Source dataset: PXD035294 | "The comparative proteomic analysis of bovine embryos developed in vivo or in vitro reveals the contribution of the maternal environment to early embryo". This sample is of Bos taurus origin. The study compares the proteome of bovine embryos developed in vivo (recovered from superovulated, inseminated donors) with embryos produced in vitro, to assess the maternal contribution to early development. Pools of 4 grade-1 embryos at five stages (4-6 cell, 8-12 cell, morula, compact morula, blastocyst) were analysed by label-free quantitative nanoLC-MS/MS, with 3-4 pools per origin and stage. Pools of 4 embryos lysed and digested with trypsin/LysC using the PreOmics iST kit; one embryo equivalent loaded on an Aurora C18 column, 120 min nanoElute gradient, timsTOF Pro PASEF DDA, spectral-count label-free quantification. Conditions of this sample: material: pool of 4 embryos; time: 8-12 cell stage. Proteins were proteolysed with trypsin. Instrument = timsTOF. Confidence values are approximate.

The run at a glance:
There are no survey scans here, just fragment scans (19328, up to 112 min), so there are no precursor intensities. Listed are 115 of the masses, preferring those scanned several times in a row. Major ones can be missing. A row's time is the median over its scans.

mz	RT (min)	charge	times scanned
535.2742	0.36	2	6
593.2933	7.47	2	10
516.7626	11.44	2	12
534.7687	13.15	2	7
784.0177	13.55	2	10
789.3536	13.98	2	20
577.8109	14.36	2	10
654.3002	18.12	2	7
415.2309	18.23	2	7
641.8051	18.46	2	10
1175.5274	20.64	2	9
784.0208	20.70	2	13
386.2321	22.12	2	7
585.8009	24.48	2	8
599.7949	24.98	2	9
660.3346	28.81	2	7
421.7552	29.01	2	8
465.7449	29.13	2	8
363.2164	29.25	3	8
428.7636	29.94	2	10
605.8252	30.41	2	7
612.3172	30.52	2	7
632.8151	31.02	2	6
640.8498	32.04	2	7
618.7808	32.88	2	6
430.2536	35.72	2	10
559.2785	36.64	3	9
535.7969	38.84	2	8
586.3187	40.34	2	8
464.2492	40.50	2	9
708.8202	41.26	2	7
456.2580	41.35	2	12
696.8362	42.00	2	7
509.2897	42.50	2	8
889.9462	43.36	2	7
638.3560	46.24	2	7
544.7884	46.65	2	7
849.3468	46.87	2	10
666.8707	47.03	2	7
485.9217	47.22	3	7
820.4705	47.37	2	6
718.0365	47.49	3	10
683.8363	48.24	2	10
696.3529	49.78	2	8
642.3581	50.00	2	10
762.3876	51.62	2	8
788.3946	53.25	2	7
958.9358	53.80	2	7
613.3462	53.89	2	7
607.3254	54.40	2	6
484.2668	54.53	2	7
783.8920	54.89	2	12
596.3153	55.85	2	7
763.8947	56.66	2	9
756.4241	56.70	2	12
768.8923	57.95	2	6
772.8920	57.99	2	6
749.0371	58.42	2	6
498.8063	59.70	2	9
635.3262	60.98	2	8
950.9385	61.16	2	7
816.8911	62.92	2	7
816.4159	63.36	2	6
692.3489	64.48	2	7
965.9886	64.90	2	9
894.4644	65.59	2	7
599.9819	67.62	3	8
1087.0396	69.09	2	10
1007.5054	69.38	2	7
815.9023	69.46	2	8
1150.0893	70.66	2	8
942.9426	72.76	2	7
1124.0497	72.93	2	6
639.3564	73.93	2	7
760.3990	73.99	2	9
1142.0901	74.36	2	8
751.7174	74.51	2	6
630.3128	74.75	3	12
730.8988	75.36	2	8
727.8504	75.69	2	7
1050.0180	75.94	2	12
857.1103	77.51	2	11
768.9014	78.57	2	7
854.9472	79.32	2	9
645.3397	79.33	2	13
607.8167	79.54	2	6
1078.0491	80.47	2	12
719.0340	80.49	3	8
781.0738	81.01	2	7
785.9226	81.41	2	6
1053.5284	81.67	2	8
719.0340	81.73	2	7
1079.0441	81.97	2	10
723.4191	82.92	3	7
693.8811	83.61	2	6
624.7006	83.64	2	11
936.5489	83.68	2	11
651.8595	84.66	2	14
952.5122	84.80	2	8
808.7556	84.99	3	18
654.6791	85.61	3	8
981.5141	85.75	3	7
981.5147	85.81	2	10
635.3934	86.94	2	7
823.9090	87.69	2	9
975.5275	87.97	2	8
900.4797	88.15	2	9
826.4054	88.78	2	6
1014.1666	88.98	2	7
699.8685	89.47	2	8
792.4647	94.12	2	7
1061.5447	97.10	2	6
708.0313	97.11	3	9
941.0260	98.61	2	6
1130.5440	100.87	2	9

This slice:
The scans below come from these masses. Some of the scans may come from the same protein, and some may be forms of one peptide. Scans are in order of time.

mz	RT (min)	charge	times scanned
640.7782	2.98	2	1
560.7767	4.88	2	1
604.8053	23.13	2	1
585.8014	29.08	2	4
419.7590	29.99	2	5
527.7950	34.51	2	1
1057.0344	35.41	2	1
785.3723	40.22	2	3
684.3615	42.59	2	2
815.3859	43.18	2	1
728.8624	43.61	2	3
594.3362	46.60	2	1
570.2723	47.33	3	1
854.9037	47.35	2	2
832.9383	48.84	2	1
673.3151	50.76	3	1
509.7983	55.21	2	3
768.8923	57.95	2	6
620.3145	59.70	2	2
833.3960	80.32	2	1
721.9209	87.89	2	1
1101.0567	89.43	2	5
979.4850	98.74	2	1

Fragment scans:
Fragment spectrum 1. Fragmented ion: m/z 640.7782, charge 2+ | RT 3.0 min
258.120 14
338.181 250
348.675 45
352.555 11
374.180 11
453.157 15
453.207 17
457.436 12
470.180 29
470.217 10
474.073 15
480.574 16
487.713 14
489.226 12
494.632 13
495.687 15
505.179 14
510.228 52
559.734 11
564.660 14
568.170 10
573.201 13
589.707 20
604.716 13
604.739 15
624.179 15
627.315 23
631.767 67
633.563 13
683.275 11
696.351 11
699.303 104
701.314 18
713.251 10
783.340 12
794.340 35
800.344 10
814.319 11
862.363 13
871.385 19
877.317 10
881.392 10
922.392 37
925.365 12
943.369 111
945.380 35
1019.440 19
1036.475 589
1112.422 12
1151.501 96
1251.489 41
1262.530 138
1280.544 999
Fragment ions: 338.181 = y2 | 348.675 = y5++ | 453.157 = b4-NH3 | 453.207 = y3 | 470.180 = b4 | 470.217 = y7++ | 510.228 = y8-NH3++ | 631.767 = precursor-H2O++ | 699.303 = internal PQDSRD | 794.340 = y6-NH3 | 922.392 = y7-NH3 | 925.365 = b8-H2O | 943.369 = b8 | 1019.440 = y8-NH3 | 1036.475 = y8 | 1151.501 = y9 | 1280.544 = precursor
Top hit: EDPQDSRDYR
Est. probability: 0.99
From: NACHT, LRR and PYD domains-containing protein 5 (NLRP5, Q647I9)

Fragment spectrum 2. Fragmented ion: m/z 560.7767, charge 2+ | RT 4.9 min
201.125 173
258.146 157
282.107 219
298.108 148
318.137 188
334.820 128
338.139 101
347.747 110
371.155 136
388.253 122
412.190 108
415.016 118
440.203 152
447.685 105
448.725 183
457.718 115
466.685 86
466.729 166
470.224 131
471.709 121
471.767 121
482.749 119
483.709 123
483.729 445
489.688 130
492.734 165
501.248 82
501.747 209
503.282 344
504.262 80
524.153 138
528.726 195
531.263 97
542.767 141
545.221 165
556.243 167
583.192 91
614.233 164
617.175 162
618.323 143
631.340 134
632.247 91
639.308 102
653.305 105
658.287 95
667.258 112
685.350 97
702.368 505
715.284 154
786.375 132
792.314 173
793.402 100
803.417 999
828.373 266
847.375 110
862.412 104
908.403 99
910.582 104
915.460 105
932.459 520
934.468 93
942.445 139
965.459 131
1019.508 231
Fragment ions: 258.146 = y2-NH3 | 388.253 = y3 | 466.729 = y8++ | 501.248 = y9-H2O++ | 501.747 = y9-NH3++ | 503.282 = y4 | 631.340 = y5 | 685.350 = y6-NH3 | 702.368 = y6 | 715.284 = b7-H2O | 803.417 = y7 | 828.373 = b8-H2O | 915.460 = y8-NH3 | 932.459 = y8 | 1019.508 = y9
Top hit: TSETAQDIQK
Est. probability: 0.99
From: Pleckstrin homology and RhoGEF domain containing G1 (PLEKHG1, A0AAA9SF51)

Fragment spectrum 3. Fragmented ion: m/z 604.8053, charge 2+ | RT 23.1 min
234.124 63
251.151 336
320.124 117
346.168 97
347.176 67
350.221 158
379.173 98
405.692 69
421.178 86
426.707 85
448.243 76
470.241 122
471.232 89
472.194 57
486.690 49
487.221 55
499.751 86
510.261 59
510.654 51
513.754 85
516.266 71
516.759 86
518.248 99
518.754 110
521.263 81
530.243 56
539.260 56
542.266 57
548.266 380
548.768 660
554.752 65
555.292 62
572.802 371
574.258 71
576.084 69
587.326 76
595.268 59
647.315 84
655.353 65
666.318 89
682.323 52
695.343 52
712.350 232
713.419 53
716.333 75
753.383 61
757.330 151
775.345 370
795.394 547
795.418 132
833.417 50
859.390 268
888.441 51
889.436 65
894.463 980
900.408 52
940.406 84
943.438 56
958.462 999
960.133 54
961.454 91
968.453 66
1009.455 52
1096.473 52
Fragment ions: 251.151 = b2 | 346.168 = y3-NH3 | 350.221 = b3 | 471.232 = y8-NH3++ | 510.261 = y4 | 516.266 = y9-CH4SO++ | 539.260 = y9-H2O++ | 548.266 = y9++ | 695.343 = y6-NH3 | 712.350 = y6 | 795.394 = y7-CH4SO | 859.390 = y7 | 894.463 = y8-CH4SO | 958.462 = y8
Top hit: IHVM[Oxidation]TTFSTR
Est. probability: 0.99
From: NACHT, LRR and PYD domains-containing protein 5 (NLRP5, Q647I9)

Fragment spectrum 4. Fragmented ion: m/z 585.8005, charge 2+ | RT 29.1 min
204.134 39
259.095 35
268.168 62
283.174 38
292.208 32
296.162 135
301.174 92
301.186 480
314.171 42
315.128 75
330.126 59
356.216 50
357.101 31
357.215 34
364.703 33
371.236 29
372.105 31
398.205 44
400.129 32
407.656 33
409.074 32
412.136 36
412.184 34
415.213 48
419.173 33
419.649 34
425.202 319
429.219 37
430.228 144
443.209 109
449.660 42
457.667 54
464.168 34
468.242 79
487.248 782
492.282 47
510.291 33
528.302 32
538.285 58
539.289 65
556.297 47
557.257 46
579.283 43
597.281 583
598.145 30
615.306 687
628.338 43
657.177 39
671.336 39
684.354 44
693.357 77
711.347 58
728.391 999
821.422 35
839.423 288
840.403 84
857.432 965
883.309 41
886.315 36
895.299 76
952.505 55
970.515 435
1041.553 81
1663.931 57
Fragment ions: 204.134 = y2 | 283.174 = y3-H2O | 296.162 = b3-H2O | 301.186 = y3 | 314.171 = b3 | 315.128 = internal QGE | 356.216 = internal LEL | 364.703 = y7++ | 412.184 = internal QGEP | 425.202 = b4-H2O | 429.219 = y8++ | 430.228 = y4 | 443.209 = b4 | 487.248 = y5 | 528.302 = a5 | 538.285 = b5-H2O | 556.297 = b5 | 615.306 = y6 | 684.354 = b6 | 728.391 = y7 | 839.423 = y8-H2O | 840.403 = y8-NH3 | 857.432 = y8 | 952.505 = y9-H2O | 970.515 = y9 | 1041.553 = y10
Top hit: EALELQGEPGK
Est. probability: 0.99
From: NACHT, LRR and PYD domains-containing protein 5 (NLRP5, Q647I9)

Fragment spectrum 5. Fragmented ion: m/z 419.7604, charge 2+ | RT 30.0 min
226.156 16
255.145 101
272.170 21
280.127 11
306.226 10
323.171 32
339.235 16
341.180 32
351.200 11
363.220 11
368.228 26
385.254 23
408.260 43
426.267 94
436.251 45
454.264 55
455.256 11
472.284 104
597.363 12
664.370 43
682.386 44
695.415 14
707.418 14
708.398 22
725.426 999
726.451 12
Fragment ions: 341.180 = internal KDP | 363.220 = y6++ | 368.228 = y3-NH3 | 385.254 = y3 | 426.267 = a4 | 436.251 = b4-H2O | 454.264 = b4 | 707.418 = b6 | 708.398 = y6-NH3 | 725.426 = y6
Top hit: IKDPRPL
Est. probability: 0.45
From: Kinetochore protein NDC80 (NDC80, E1BF82), if the peptide is right

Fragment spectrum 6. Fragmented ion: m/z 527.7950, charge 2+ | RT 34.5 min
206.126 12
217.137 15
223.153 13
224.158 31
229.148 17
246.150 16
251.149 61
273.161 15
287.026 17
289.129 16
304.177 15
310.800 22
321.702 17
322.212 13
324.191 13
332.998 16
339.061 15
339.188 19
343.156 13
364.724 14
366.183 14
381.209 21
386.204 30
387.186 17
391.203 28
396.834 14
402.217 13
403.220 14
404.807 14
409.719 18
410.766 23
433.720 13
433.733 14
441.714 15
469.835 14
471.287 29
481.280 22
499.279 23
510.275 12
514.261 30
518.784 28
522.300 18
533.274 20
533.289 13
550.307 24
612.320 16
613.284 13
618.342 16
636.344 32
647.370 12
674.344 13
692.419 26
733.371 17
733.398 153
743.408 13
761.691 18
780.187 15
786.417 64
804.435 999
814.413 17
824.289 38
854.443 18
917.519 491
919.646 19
Fragment ions: 223.153 = a2 | 251.149 = b2 | 289.129 = y2-NH3 | 304.177 = b3-H2O | 386.204 = internal ASLN | 391.203 = b4-H2O | 402.217 = y3-NH3 | 518.784 = precursor-H2O++ | 522.300 = b5 | 533.289 = y4 | 636.344 = b6 | 733.398 = y6 | 804.435 = y7 | 917.519 = y8
Top hit: HLASLNLMR
Est. probability: 0.99
From: NACHT, LRR and PYD domains-containing protein 5 (NLRP5, Q647I9)

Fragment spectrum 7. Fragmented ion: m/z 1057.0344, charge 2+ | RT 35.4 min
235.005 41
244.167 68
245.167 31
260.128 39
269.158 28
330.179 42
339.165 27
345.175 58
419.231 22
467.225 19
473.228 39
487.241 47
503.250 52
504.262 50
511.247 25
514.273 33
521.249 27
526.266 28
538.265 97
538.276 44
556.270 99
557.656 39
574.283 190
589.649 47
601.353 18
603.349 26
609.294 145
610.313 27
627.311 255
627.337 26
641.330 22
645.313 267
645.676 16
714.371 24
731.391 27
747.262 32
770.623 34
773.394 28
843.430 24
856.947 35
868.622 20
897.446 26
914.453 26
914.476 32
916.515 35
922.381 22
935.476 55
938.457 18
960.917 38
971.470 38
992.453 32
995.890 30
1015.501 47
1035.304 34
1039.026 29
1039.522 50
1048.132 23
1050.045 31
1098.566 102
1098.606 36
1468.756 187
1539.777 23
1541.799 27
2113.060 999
Fragment ions: 244.167 = y2 | 345.175 = b4 | 503.250 = b6 | 556.270 = b7-H2O | 574.283 = b7 | 627.311 = b8-H2O | 645.313 = b8 | 714.371 = y7-NH3 | 731.391 = y7 | 843.430 = b10 | 914.453 = b11 | 935.476 = y20++ | 1015.501 = b12 | 1098.566 = y11 | 1468.756 = y15 | 1539.777 = y16 | 2113.060 = precursor
Top hit: TAATGTAAPTATPAAQESGTIPK
Est. probability: 0.90
From: Alkylglycerone-phosphate synthase (AGPS, A0A3Q1NBU3)

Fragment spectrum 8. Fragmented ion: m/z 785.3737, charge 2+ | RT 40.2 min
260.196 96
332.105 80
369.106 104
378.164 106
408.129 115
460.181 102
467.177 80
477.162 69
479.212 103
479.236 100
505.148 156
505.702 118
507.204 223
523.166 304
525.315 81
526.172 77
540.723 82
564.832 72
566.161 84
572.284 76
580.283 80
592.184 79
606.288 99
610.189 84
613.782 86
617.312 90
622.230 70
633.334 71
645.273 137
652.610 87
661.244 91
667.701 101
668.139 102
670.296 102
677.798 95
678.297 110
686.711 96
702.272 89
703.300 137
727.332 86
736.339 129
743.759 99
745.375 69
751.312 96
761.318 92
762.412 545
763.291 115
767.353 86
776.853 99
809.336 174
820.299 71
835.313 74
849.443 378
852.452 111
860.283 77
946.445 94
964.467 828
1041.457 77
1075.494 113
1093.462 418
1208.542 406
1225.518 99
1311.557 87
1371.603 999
Fragment ions: 260.196 = y2 | 378.164 = internal VYD | 507.204 = internal VYDE | 523.166 = internal YDED | 677.798 = y11-NH3++ | 678.297 = y11-NH3++ isotope | 727.332 = y12-NH3++ | 762.412 = y6 | 776.853 = precursor-NH3++ | 849.443 = y7 | 964.467 = y8 | 1075.494 = y9-H2O | 1208.542 = y10 | 1371.603 = y11
Top hit: VVYDEDSPYQNIK
Est. probability: 0.99
From: Spermine synthase (SMS, Q3SZA5)

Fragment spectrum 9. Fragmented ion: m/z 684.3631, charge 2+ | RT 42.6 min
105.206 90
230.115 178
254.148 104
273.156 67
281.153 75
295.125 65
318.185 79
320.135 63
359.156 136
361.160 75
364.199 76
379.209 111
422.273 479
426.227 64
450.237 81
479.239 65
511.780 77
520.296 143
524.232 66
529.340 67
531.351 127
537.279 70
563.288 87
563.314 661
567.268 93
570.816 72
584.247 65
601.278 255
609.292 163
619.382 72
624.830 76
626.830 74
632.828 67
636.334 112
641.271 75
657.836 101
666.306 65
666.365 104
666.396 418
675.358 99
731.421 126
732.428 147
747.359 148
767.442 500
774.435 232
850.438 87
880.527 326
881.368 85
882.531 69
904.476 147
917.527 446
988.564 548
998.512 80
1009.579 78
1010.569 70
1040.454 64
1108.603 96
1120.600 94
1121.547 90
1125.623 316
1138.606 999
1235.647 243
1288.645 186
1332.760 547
Fragment ions: 230.115 = b2 | 359.156 = b3 | 422.273 = y3 | 584.247 = b5-NH3 | 601.278 = b5 | 624.830 = y10-H2O++ | 666.396 = y5 | 675.358 = precursor-H2O++ | 767.442 = y6 | 880.527 = y7 | 1009.579 = y8 | 1120.600 = y9-H2O | 1138.606 = y9
Top hit: TQEELTPFFKK
Est. probability: 0.99
From: Apolipoprotein A-II (APOA2, P81644)
Probable co-eluting peptide: IQHASVVDSLGLK/2 at m/z 683.89, with 379.209 = b3 | 537.279 = b5 | 850.438 = b8 | 917.527 = y9 | 988.564 = y10 | 1125.623 = y11

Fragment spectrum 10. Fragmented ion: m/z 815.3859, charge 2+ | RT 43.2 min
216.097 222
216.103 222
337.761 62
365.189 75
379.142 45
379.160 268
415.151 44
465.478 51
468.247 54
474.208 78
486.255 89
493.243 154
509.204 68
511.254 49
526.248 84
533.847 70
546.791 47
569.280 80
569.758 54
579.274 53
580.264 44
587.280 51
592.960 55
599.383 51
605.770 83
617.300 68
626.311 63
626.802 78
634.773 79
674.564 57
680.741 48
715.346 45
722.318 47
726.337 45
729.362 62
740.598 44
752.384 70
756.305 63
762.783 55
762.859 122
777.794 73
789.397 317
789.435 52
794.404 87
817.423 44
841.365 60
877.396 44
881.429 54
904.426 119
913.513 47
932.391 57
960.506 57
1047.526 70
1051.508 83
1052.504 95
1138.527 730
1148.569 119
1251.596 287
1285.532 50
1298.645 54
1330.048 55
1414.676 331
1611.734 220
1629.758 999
Fragment ions: 216.097 = b2 | 379.160 = b3 | 511.254 = internal YISF | 526.248 = y9++ | 569.758 = y10++ | 579.274 = b5 | 617.300 = y11-H2O++ | 626.311 = y11++ | 634.773 = b11-NH3++ | 715.346 = y6-NH3 | 726.337 = b6 | 762.859 = y13-H2O++ | 789.397 = y7 | 841.365 = b7 | 904.426 = y8 | 1051.508 = y9 | 1052.504 = y9 isotope | 1138.527 = y10 | 1251.596 = y11 | 1285.532 = b11 | 1414.676 = y12 | 1629.758 = precursor
Top hit: SQYISFDGSYHAVR
Est. probability: 0.99
From: Zonadhesin (ZAN, A0AAA9TEG3)

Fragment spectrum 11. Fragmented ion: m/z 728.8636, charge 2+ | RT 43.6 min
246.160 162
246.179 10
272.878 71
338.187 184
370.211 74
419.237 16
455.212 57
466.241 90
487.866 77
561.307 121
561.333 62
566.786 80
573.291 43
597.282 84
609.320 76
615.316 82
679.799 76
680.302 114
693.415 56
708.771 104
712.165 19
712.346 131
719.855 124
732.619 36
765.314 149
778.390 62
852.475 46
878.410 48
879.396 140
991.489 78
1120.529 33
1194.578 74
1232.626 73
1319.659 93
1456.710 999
Fragment ions: 246.160 = y2 | 338.187 = b3 | 466.241 = b4 | 561.307 = b5-H2O | 597.282 = b11-H2O++ | 719.855 = precursor-H2O++ | 765.314 = y7 | 878.410 = y8 | 991.489 = y9 | 1232.626 = y11 | 1319.659 = y12
Top hit: HSIQLLGMSEDAR
Est. probability: 0.99
From: NLR family pyrin domain containing 14 (NLRP14, A0A3Q1LRH3)

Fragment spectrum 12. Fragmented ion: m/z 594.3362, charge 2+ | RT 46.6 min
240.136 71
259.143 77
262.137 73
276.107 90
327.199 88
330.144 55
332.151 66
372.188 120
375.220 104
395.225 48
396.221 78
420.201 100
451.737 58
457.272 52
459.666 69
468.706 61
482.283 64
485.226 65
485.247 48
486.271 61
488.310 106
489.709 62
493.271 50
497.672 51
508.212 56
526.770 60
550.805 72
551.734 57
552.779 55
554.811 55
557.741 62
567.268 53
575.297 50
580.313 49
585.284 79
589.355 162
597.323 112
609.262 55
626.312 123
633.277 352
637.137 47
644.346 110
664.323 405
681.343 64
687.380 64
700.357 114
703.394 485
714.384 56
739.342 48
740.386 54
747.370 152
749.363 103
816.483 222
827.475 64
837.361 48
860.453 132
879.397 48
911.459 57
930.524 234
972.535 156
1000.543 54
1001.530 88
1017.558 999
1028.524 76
Fragment ions: 240.136 = b3-H2O | 262.137 = y2 | 372.188 = b4 | 375.220 = y3 | 488.310 = y4 | 589.355 = y5 | 700.357 = b7 | 703.394 = y6 | 816.483 = y7 | 930.524 = y8 | 1000.543 = y9-NH3 | 1017.558 = y9
Top hit: AVSNINTLLDK
Est. probability: 0.99
From: Ubiquitin protein ligase E3 component n-recognin 4 (UBR4, A0AAA9TU63)

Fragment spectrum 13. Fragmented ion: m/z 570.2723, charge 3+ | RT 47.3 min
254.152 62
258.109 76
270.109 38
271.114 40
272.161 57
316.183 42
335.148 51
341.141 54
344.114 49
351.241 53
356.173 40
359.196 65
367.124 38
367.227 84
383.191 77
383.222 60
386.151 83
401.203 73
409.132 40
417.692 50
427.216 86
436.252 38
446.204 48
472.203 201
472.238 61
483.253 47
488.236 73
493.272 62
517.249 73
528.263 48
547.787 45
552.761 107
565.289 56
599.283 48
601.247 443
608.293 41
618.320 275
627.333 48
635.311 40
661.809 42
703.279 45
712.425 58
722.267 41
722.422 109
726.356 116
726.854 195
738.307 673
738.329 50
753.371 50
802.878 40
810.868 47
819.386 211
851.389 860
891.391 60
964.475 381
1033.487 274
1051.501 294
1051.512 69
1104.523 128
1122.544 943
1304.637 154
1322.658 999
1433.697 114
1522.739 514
Fragment ions: 258.109 = b3 | 272.161 = internal SLA | 335.148 = y2 | 401.203 = internal AESL | 472.203 = y3 | 493.272 = internal LLHE | 517.249 = y8-H2O++ | 601.247 = y4 | 618.320 = y10++ | 726.356 = y12++ | 726.854 = y12++ isotope | 738.307 = y5 | 810.868 = y14-NH3++ | 819.386 = y14++ | 851.389 = y6 | 964.475 = y7 | 1033.487 = y8-H2O | 1051.512 = y8 | 1104.523 = y9-H2O | 1122.544 = y9 | 1304.637 = y11-H2O | 1322.658 = y11 | 1433.697 = y12-H2O | 1522.739 = y13
Top hit: ADAESLASLLHEHC[Carbamidomethyl]R
Est. probability: 0.99
From: NACHT, LRR and PYD domains-containing protein 5 (NLRP5, Q647I9)

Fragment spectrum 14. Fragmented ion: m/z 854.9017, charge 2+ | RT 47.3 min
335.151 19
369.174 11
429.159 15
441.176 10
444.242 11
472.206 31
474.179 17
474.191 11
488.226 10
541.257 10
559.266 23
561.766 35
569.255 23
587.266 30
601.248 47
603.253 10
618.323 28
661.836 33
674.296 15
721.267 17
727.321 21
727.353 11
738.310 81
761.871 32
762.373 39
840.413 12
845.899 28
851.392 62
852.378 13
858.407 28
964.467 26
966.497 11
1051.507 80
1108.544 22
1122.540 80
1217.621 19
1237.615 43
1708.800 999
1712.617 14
The same neutral mass as scan 13, in a different charge state and at about the same time. The peaks in common include scan 13's y3, y4, y5, y6, y7, y8, y9 and y10++.
Fragment ions: 335.151 = y2 | 472.206 = y3 | 474.179 = b5 | 559.266 = a6 | 561.766 = y9++ | 569.255 = b6-H2O | 587.266 = b6 | 601.248 = y4 | 618.323 = y10++ | 661.836 = y11++ | 721.267 = y5-NH3 | 727.321 = b8-H2O | 738.310 = y5 | 761.871 = y13++ | 762.373 = y13++ isotope | 840.413 = b9-H2O | 845.899 = precursor-H2O++ | 851.392 = y6 | 858.407 = b9 | 964.467 = y7 | 1051.507 = y8 | 1108.544 = b11 | 1122.540 = y9 | 1217.621 = y10-H2O | 1237.615 = b12 | 1708.800 = precursor
Top hit: ADAESLASLLHEHC[Carbamidomethyl]R
Est. probability: 0.99
From: NACHT, LRR and PYD domains-containing protein 5 (NLRP5, Q647I9)

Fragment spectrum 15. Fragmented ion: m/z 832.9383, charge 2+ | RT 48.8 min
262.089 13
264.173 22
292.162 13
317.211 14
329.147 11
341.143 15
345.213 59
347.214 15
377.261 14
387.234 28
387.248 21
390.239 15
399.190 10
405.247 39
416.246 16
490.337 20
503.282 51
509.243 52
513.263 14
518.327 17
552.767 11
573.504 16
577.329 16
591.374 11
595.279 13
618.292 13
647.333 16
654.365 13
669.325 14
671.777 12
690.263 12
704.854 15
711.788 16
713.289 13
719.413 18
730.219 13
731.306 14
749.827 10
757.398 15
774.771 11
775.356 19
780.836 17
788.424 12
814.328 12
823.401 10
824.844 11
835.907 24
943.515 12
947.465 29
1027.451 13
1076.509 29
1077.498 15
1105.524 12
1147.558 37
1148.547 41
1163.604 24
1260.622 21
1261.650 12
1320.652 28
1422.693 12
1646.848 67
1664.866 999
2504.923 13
Fragment ions: 264.173 = a2 | 292.162 = b2 | 345.213 = y3 | 377.261 = a3 | 387.234 = b3-H2O | 405.247 = b3 | 416.246 = y4 | 490.337 = a4 | 503.282 = y5 | 518.327 = b4 | 947.465 = y9 | 1076.509 = y10 | 1147.558 = y11 | 1260.622 = y12 | 1320.652 = b12 | 1664.866 = precursor
Top hit: KYLLAEISEDSAPTK
Est. probability: 0.99
From: NACHT, LRR and PYD domains-containing protein 5 (NLRP5, Q647I9)

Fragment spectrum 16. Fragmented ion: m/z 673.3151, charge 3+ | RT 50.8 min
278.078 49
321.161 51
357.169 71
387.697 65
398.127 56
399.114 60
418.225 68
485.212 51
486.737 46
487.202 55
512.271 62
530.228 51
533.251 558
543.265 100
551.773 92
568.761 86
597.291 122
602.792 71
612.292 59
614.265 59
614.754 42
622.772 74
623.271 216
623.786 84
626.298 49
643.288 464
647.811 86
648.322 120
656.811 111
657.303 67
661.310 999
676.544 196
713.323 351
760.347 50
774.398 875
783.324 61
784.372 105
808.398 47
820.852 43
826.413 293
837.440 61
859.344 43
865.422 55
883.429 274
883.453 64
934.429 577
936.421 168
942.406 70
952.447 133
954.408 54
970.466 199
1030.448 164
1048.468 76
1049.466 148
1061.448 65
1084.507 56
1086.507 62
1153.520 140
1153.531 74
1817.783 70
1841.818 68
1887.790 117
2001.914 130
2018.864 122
Fragment ions: 357.169 = b6++ | 387.697 = y7++ | 418.225 = y4 | 485.212 = b4 | 533.251 = y5 | 614.265 = b11-NH3++ | 622.772 = b11++ | 661.310 = y6 | 713.323 = b6 | 774.398 = y7 | 808.398 = b7-H2O | 826.413 = b7 | 865.422 = b8-H2O | 883.429 = b8 | 934.429 = y8 | 936.421 = b17++ | 952.447 = b9-H2O | 970.466 = b9 | 1030.448 = y9-H2O | 1048.468 = y9 | 1084.507 = b10 | 1817.783 = y16
Top hit: SLM[Oxidation]HLDLGSNC[Carbamidomethyl]LQDDGVK
Est. probability: 0.99
From: NLR family pyrin domain containing 14 (NLRP14, A0A3Q1LRH3)

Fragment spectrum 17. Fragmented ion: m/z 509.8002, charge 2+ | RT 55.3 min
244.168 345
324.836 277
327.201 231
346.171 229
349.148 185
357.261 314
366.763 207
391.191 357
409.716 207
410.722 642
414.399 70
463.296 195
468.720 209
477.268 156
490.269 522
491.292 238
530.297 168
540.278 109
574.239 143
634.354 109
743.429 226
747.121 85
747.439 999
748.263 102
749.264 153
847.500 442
Fragment ions: 391.191 = y3 | 490.269 = y4 | 743.429 = b7
Top hit: LSSIKVDTR
Est. probability: 0.40
Close rivals: ATVLNYLPK (confidence 0.25)
More than one sequence is compatible with the scan.
From: Ubiquitin protein ligase E3 component n-recognin 4 (UBR4, A0AAA9TU63), if the peptide is right

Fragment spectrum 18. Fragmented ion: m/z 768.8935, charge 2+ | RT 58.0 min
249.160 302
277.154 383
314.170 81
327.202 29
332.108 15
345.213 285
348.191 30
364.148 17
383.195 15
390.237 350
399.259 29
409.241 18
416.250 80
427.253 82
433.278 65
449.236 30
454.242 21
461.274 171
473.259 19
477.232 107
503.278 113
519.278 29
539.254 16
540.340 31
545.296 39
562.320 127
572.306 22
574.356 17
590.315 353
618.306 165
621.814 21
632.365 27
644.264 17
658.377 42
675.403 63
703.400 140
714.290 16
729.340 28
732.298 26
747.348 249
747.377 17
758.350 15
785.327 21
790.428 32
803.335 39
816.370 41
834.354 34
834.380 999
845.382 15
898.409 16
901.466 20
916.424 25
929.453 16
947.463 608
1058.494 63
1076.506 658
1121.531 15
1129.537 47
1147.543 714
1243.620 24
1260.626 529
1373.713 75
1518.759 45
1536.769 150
Against scan 15, this peptide measures about 128.09 Da lighter. The peaks in common include scan 15's y3, y4, y5, y9, y10, y11 and y12. Moved by the same mass: that scan's b3 to 277.154 (b2 here), b4 to 390.237 (b3 here).
Fragment ions: 249.160 = a2 | 277.154 = b2 | 314.170 = internal LAE | 327.202 = y3-H2O | 332.108 = internal SED | 345.213 = y3 | 390.237 = b3 | 416.250 = y4 | 427.253 = internal LLAE | 433.278 = a4 | 461.274 = b4 | 503.278 = y5 | 562.320 = a5 | 572.306 = b5-H2O | 590.315 = b5 | 618.306 = y6 | 621.814 = y12-H2O++ | 675.403 = a6 | 703.400 = b6 | 729.340 = y7-H2O | 747.348 = y7 | 790.428 = b7 | 816.370 = y8-H2O | 834.380 = y8 | 901.466 = b8-H2O | 929.453 = y9-H2O | 947.463 = y9 | 1058.494 = y10-H2O | 1076.506 = y10 | 1121.531 = b10 | 1129.537 = y11-H2O | 1147.543 = y11 | 1260.626 = y12 | 1373.713 = y13 | 1536.769 = precursor
Top hit: YLLAEISEDSAPTK
Est. probability: 0.99
From: NACHT, LRR and PYD domains-containing protein 5 (NLRP5, Q647I9)

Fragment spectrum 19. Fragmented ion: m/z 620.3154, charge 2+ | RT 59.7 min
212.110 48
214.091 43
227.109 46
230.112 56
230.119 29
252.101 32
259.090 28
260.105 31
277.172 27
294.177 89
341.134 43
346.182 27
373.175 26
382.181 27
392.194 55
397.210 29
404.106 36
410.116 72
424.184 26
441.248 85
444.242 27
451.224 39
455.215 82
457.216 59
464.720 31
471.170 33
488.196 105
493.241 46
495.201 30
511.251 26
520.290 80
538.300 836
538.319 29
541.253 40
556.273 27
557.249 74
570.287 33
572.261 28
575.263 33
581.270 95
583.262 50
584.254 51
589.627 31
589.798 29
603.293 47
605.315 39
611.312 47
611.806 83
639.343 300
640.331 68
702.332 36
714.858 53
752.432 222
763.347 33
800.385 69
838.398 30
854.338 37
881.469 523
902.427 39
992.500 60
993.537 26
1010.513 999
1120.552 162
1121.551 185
Against scan 9, the neutral mass is about 128.10 Da lighter. The peaks in common include scan 9's b2. Shifted by that mass: that scan's y3 to 294.177 (y2 here), y5 to 538.300 (y4 here), y6 to 639.343 (y5 here), y7 to 752.432 (y6 here), y8 to 881.469 (y7 here).
Fragment ions: 230.112 = b2 | 259.090 = internal EE | 294.177 = y2 | 392.194 = internal PFF | 441.248 = y3 | 471.170 = b4-NH3 | 488.196 = b4 | 493.241 = internal TPFF | 520.290 = y4-H2O | 538.300 = y4 | 583.262 = b5-H2O | 584.254 = b5-NH3 | 611.312 = precursor-H2O++ | 611.806 = precursor-NH3++ | 639.343 = y5 | 702.332 = b6 | 752.432 = y6 | 881.469 = y7 | 992.500 = y8-H2O | 1010.513 = y8 | 1120.552 = y9-H2O | 1121.551 = y9-NH3
Top hit: TQEELTPFFK
Est. probability: 0.99
From: Apolipoprotein A-II (APOA2, P81644)

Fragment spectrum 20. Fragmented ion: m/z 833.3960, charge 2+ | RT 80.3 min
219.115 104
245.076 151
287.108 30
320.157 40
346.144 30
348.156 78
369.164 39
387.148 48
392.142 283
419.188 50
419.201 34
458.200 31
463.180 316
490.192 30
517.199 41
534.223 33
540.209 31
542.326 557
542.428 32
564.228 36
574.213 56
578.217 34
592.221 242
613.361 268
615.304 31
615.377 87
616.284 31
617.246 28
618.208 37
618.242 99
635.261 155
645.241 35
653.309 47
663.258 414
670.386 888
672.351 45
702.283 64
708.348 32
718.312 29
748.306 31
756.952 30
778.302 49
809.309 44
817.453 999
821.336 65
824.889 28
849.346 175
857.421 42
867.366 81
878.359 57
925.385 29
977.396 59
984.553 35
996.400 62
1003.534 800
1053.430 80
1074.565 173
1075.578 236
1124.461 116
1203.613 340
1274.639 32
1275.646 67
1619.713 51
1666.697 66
Fragment ions: 245.076 = b2 | 348.156 = internal EFA | 392.142 = b3 | 419.188 = internal FAEA | 458.200 = internal AEAW | 463.180 = b4 | 542.326 = y5 | 564.228 = a5 | 574.213 = b5-H2O | 592.221 = b5 | 613.361 = y6 | 635.261 = a6 | 645.241 = b6-H2O | 663.258 = b6 | 670.386 = y7 | 817.453 = y8 | 824.889 = precursor-NH3++ | 849.346 = b7 | 996.400 = b8 | 1003.534 = y9 | 1053.430 = b9 | 1074.565 = y10 | 1124.461 = b10 | 1203.613 = y11 | 1274.639 = y12
Top hit: DEFAEAWFGAPQGLK
Est. probability: 0.99
From: a variant or close relative of NACHT, LRR and PYD domains-containing protein 5 (NLRP5, Q647I9)

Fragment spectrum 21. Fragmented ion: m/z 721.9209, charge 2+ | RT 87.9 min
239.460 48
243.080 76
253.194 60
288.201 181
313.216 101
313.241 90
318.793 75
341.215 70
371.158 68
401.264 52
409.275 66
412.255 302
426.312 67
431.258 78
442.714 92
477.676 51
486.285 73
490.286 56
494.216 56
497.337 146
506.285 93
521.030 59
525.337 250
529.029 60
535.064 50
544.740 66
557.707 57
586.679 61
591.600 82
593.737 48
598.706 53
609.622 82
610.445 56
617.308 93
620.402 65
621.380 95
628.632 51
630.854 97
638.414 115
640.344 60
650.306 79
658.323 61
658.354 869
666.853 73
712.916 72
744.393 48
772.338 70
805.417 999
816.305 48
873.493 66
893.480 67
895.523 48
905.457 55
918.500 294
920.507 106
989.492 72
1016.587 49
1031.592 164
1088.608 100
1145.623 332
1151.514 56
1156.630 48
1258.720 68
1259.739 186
Fragment ions: 288.201 = y2 | 341.215 = internal LGGL | 371.158 = internal PASD | 412.255 = b5 | 525.337 = b6 | 620.402 = b7-H2O | 638.414 = b7 | 640.344 = y6-H2O | 658.354 = y6 | 712.916 = precursor-H2O++ | 805.417 = y7 | 918.500 = y8 | 1031.592 = y9 | 1088.608 = y10 | 1145.623 = y11 | 1258.720 = y12
Top hit: IALGGLLFPASDLR
Est. probability: 0.99
From: Sex hormone-binding globulin (SHBG, F6PWN7)

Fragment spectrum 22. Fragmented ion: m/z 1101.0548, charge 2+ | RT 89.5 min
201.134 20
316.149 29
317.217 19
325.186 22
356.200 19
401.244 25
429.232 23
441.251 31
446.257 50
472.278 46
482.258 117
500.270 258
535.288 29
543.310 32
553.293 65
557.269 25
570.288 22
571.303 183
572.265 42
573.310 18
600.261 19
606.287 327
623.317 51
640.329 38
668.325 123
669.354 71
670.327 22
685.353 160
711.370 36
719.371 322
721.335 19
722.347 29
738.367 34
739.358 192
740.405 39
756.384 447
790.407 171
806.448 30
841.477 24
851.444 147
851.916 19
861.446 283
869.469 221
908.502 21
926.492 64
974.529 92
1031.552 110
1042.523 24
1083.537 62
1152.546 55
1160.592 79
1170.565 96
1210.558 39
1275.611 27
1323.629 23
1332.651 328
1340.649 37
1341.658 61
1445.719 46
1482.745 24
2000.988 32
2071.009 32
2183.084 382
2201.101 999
Fragment ions: 316.149 = b3 | 317.217 = y3 | 429.232 = b4 | 446.257 = y4 | 472.278 = a5 | 482.258 = b5-H2O | 500.270 = b5 | 543.310 = a6 | 553.293 = b6-H2O | 571.303 = b6 | 606.287 = y5 | 668.325 = b7-NH3 | 685.353 = b7 | 719.371 = y6 | 738.367 = b8-H2O | 739.358 = b8-NH3 | 756.384 = b8 | 790.407 = y7 | 841.477 = a9 | 861.446 = y8 | 869.469 = b9 | 926.492 = b10 | 974.529 = y9 | 1031.552 = y10 | 1152.546 = b12-H2O | 1160.592 = y11 | 1170.565 = b12 | 1210.558 = b13-NH3 | 1275.611 = y12 | 1323.629 = b14-NH3 | 1332.651 = y13 | 1340.649 = b14 | 1445.719 = y14 | 1482.745 = b16 | 2000.988 = y20 | 2201.101 = precursor
Top hit: SLDLAANALGDEGIAALC[Carbamidomethyl]EGLK
Est. probability: 0.99
From: NACHT, LRR and PYD domains-containing protein 5 (NLRP5, Q647I9)

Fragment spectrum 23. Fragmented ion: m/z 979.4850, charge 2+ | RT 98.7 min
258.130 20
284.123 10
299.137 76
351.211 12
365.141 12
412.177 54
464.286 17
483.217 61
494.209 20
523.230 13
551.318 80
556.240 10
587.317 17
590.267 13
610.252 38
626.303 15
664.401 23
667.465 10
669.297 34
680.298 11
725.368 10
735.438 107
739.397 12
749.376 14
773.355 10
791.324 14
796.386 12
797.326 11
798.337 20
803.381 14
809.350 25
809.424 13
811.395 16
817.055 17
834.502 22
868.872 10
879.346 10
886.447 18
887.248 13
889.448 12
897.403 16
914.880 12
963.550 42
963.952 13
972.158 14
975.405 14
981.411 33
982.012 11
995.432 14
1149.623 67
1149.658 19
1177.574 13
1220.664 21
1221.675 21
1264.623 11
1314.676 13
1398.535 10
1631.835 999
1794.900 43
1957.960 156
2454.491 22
Fragment ions: 284.123 = internal PGE | 299.137 = a2 | 464.286 = y4 | 483.217 = internal PGEQA | 551.318 = y5 | 610.252 = b5 | 664.401 = y6 | 669.297 = internal PGEQAW | 735.438 = y7 | 739.397 = y13++ | 791.324 = b7-H2O | 809.350 = b7 | 834.502 = y8 | 889.448 = y16-NH3++ | 963.550 = y9 | 995.432 = b8 | 1149.623 = y10 | 1220.664 = y11 | 1221.675 = y11 isotope | 1631.835 = y15 | 1794.900 = y16 | 1957.960 = precursor
Top hit: YYPGEQAWEVALSIFGK
Est. probability: 0.99
From: NLR family pyrin domain containing 14 (NLRP14, A0A3Q1LRH3)

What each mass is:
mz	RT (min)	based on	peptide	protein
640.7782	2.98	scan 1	EDPQDSRDYR	NLRP5
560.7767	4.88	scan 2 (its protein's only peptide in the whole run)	TSETAQDIQK	PLEKHG1 (rests on one peptide)
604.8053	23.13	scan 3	IHVM[Oxidation]TTFSTR	NLRP5
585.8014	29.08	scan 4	EALELQGEPGK	NLRP5
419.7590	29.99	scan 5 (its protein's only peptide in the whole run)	IKDPRPL (only a guess)	NDC80, if the peptide is right (rests on one peptide)
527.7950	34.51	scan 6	HLASLNLMR	NLRP5
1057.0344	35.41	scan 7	TAATGTAAPTATPAAQESGTIPK	AGPS
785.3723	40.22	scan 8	VVYDEDSPYQNIK	SMS
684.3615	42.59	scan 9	TQEELTPFFKK	APOA2
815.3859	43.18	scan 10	SQYISFDGSYHAVR	ZAN
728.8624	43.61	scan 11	HSIQLLGMSEDAR	NLRP14
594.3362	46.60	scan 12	AVSNINTLLDK	UBR4
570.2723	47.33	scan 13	ADAESLASLLHEHC[Carbamidomethyl]R	NLRP5
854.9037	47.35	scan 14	ADAESLASLLHEHC[Carbamidomethyl]R	NLRP5
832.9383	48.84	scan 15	KYLLAEISEDSAPTK	NLRP5
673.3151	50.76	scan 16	SLM[Oxidation]HLDLGSNC[Carbamidomethyl]LQDDGVK	NLRP14
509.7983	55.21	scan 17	LSSIKVDTR (only a guess)	UBR4, if the peptide is right
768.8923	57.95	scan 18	YLLAEISEDSAPTK	NLRP5
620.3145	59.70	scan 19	TQEELTPFFK	APOA2
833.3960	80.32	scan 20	DEFAEAWFGAPQGLK	a variant or close relative of NLRP5
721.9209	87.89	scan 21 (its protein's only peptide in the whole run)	IALGGLLFPASDLR	SHBG (rests on one peptide)
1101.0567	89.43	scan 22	SLDLAANALGDEGIAALC[Carbamidomethyl]EGLK	NLRP5
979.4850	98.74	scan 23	YYPGEQAWEVALSIFGK	NLRP14

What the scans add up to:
- Scans 1, 3, 4, 6, 13, 14, 15, 18, 20 and 22: 9 peptides of NACHT, LRR and PYD domains-containing protein 5 (NLRP5, Q647I9) or of its close relatives.
- Scans 9 and 19: 2 peptides of Apolipoprotein A-II (APOA2, P81644). These scans cover residues 68-78 of its 100 residues.
- Scans 11, 16 and 23: 3 peptides of NLR family pyrin domain containing 14 (NLRP14, A0A3Q1LRH3). These scans cover residues 66-82, 324-336 and 904-921 of its 1096 residues.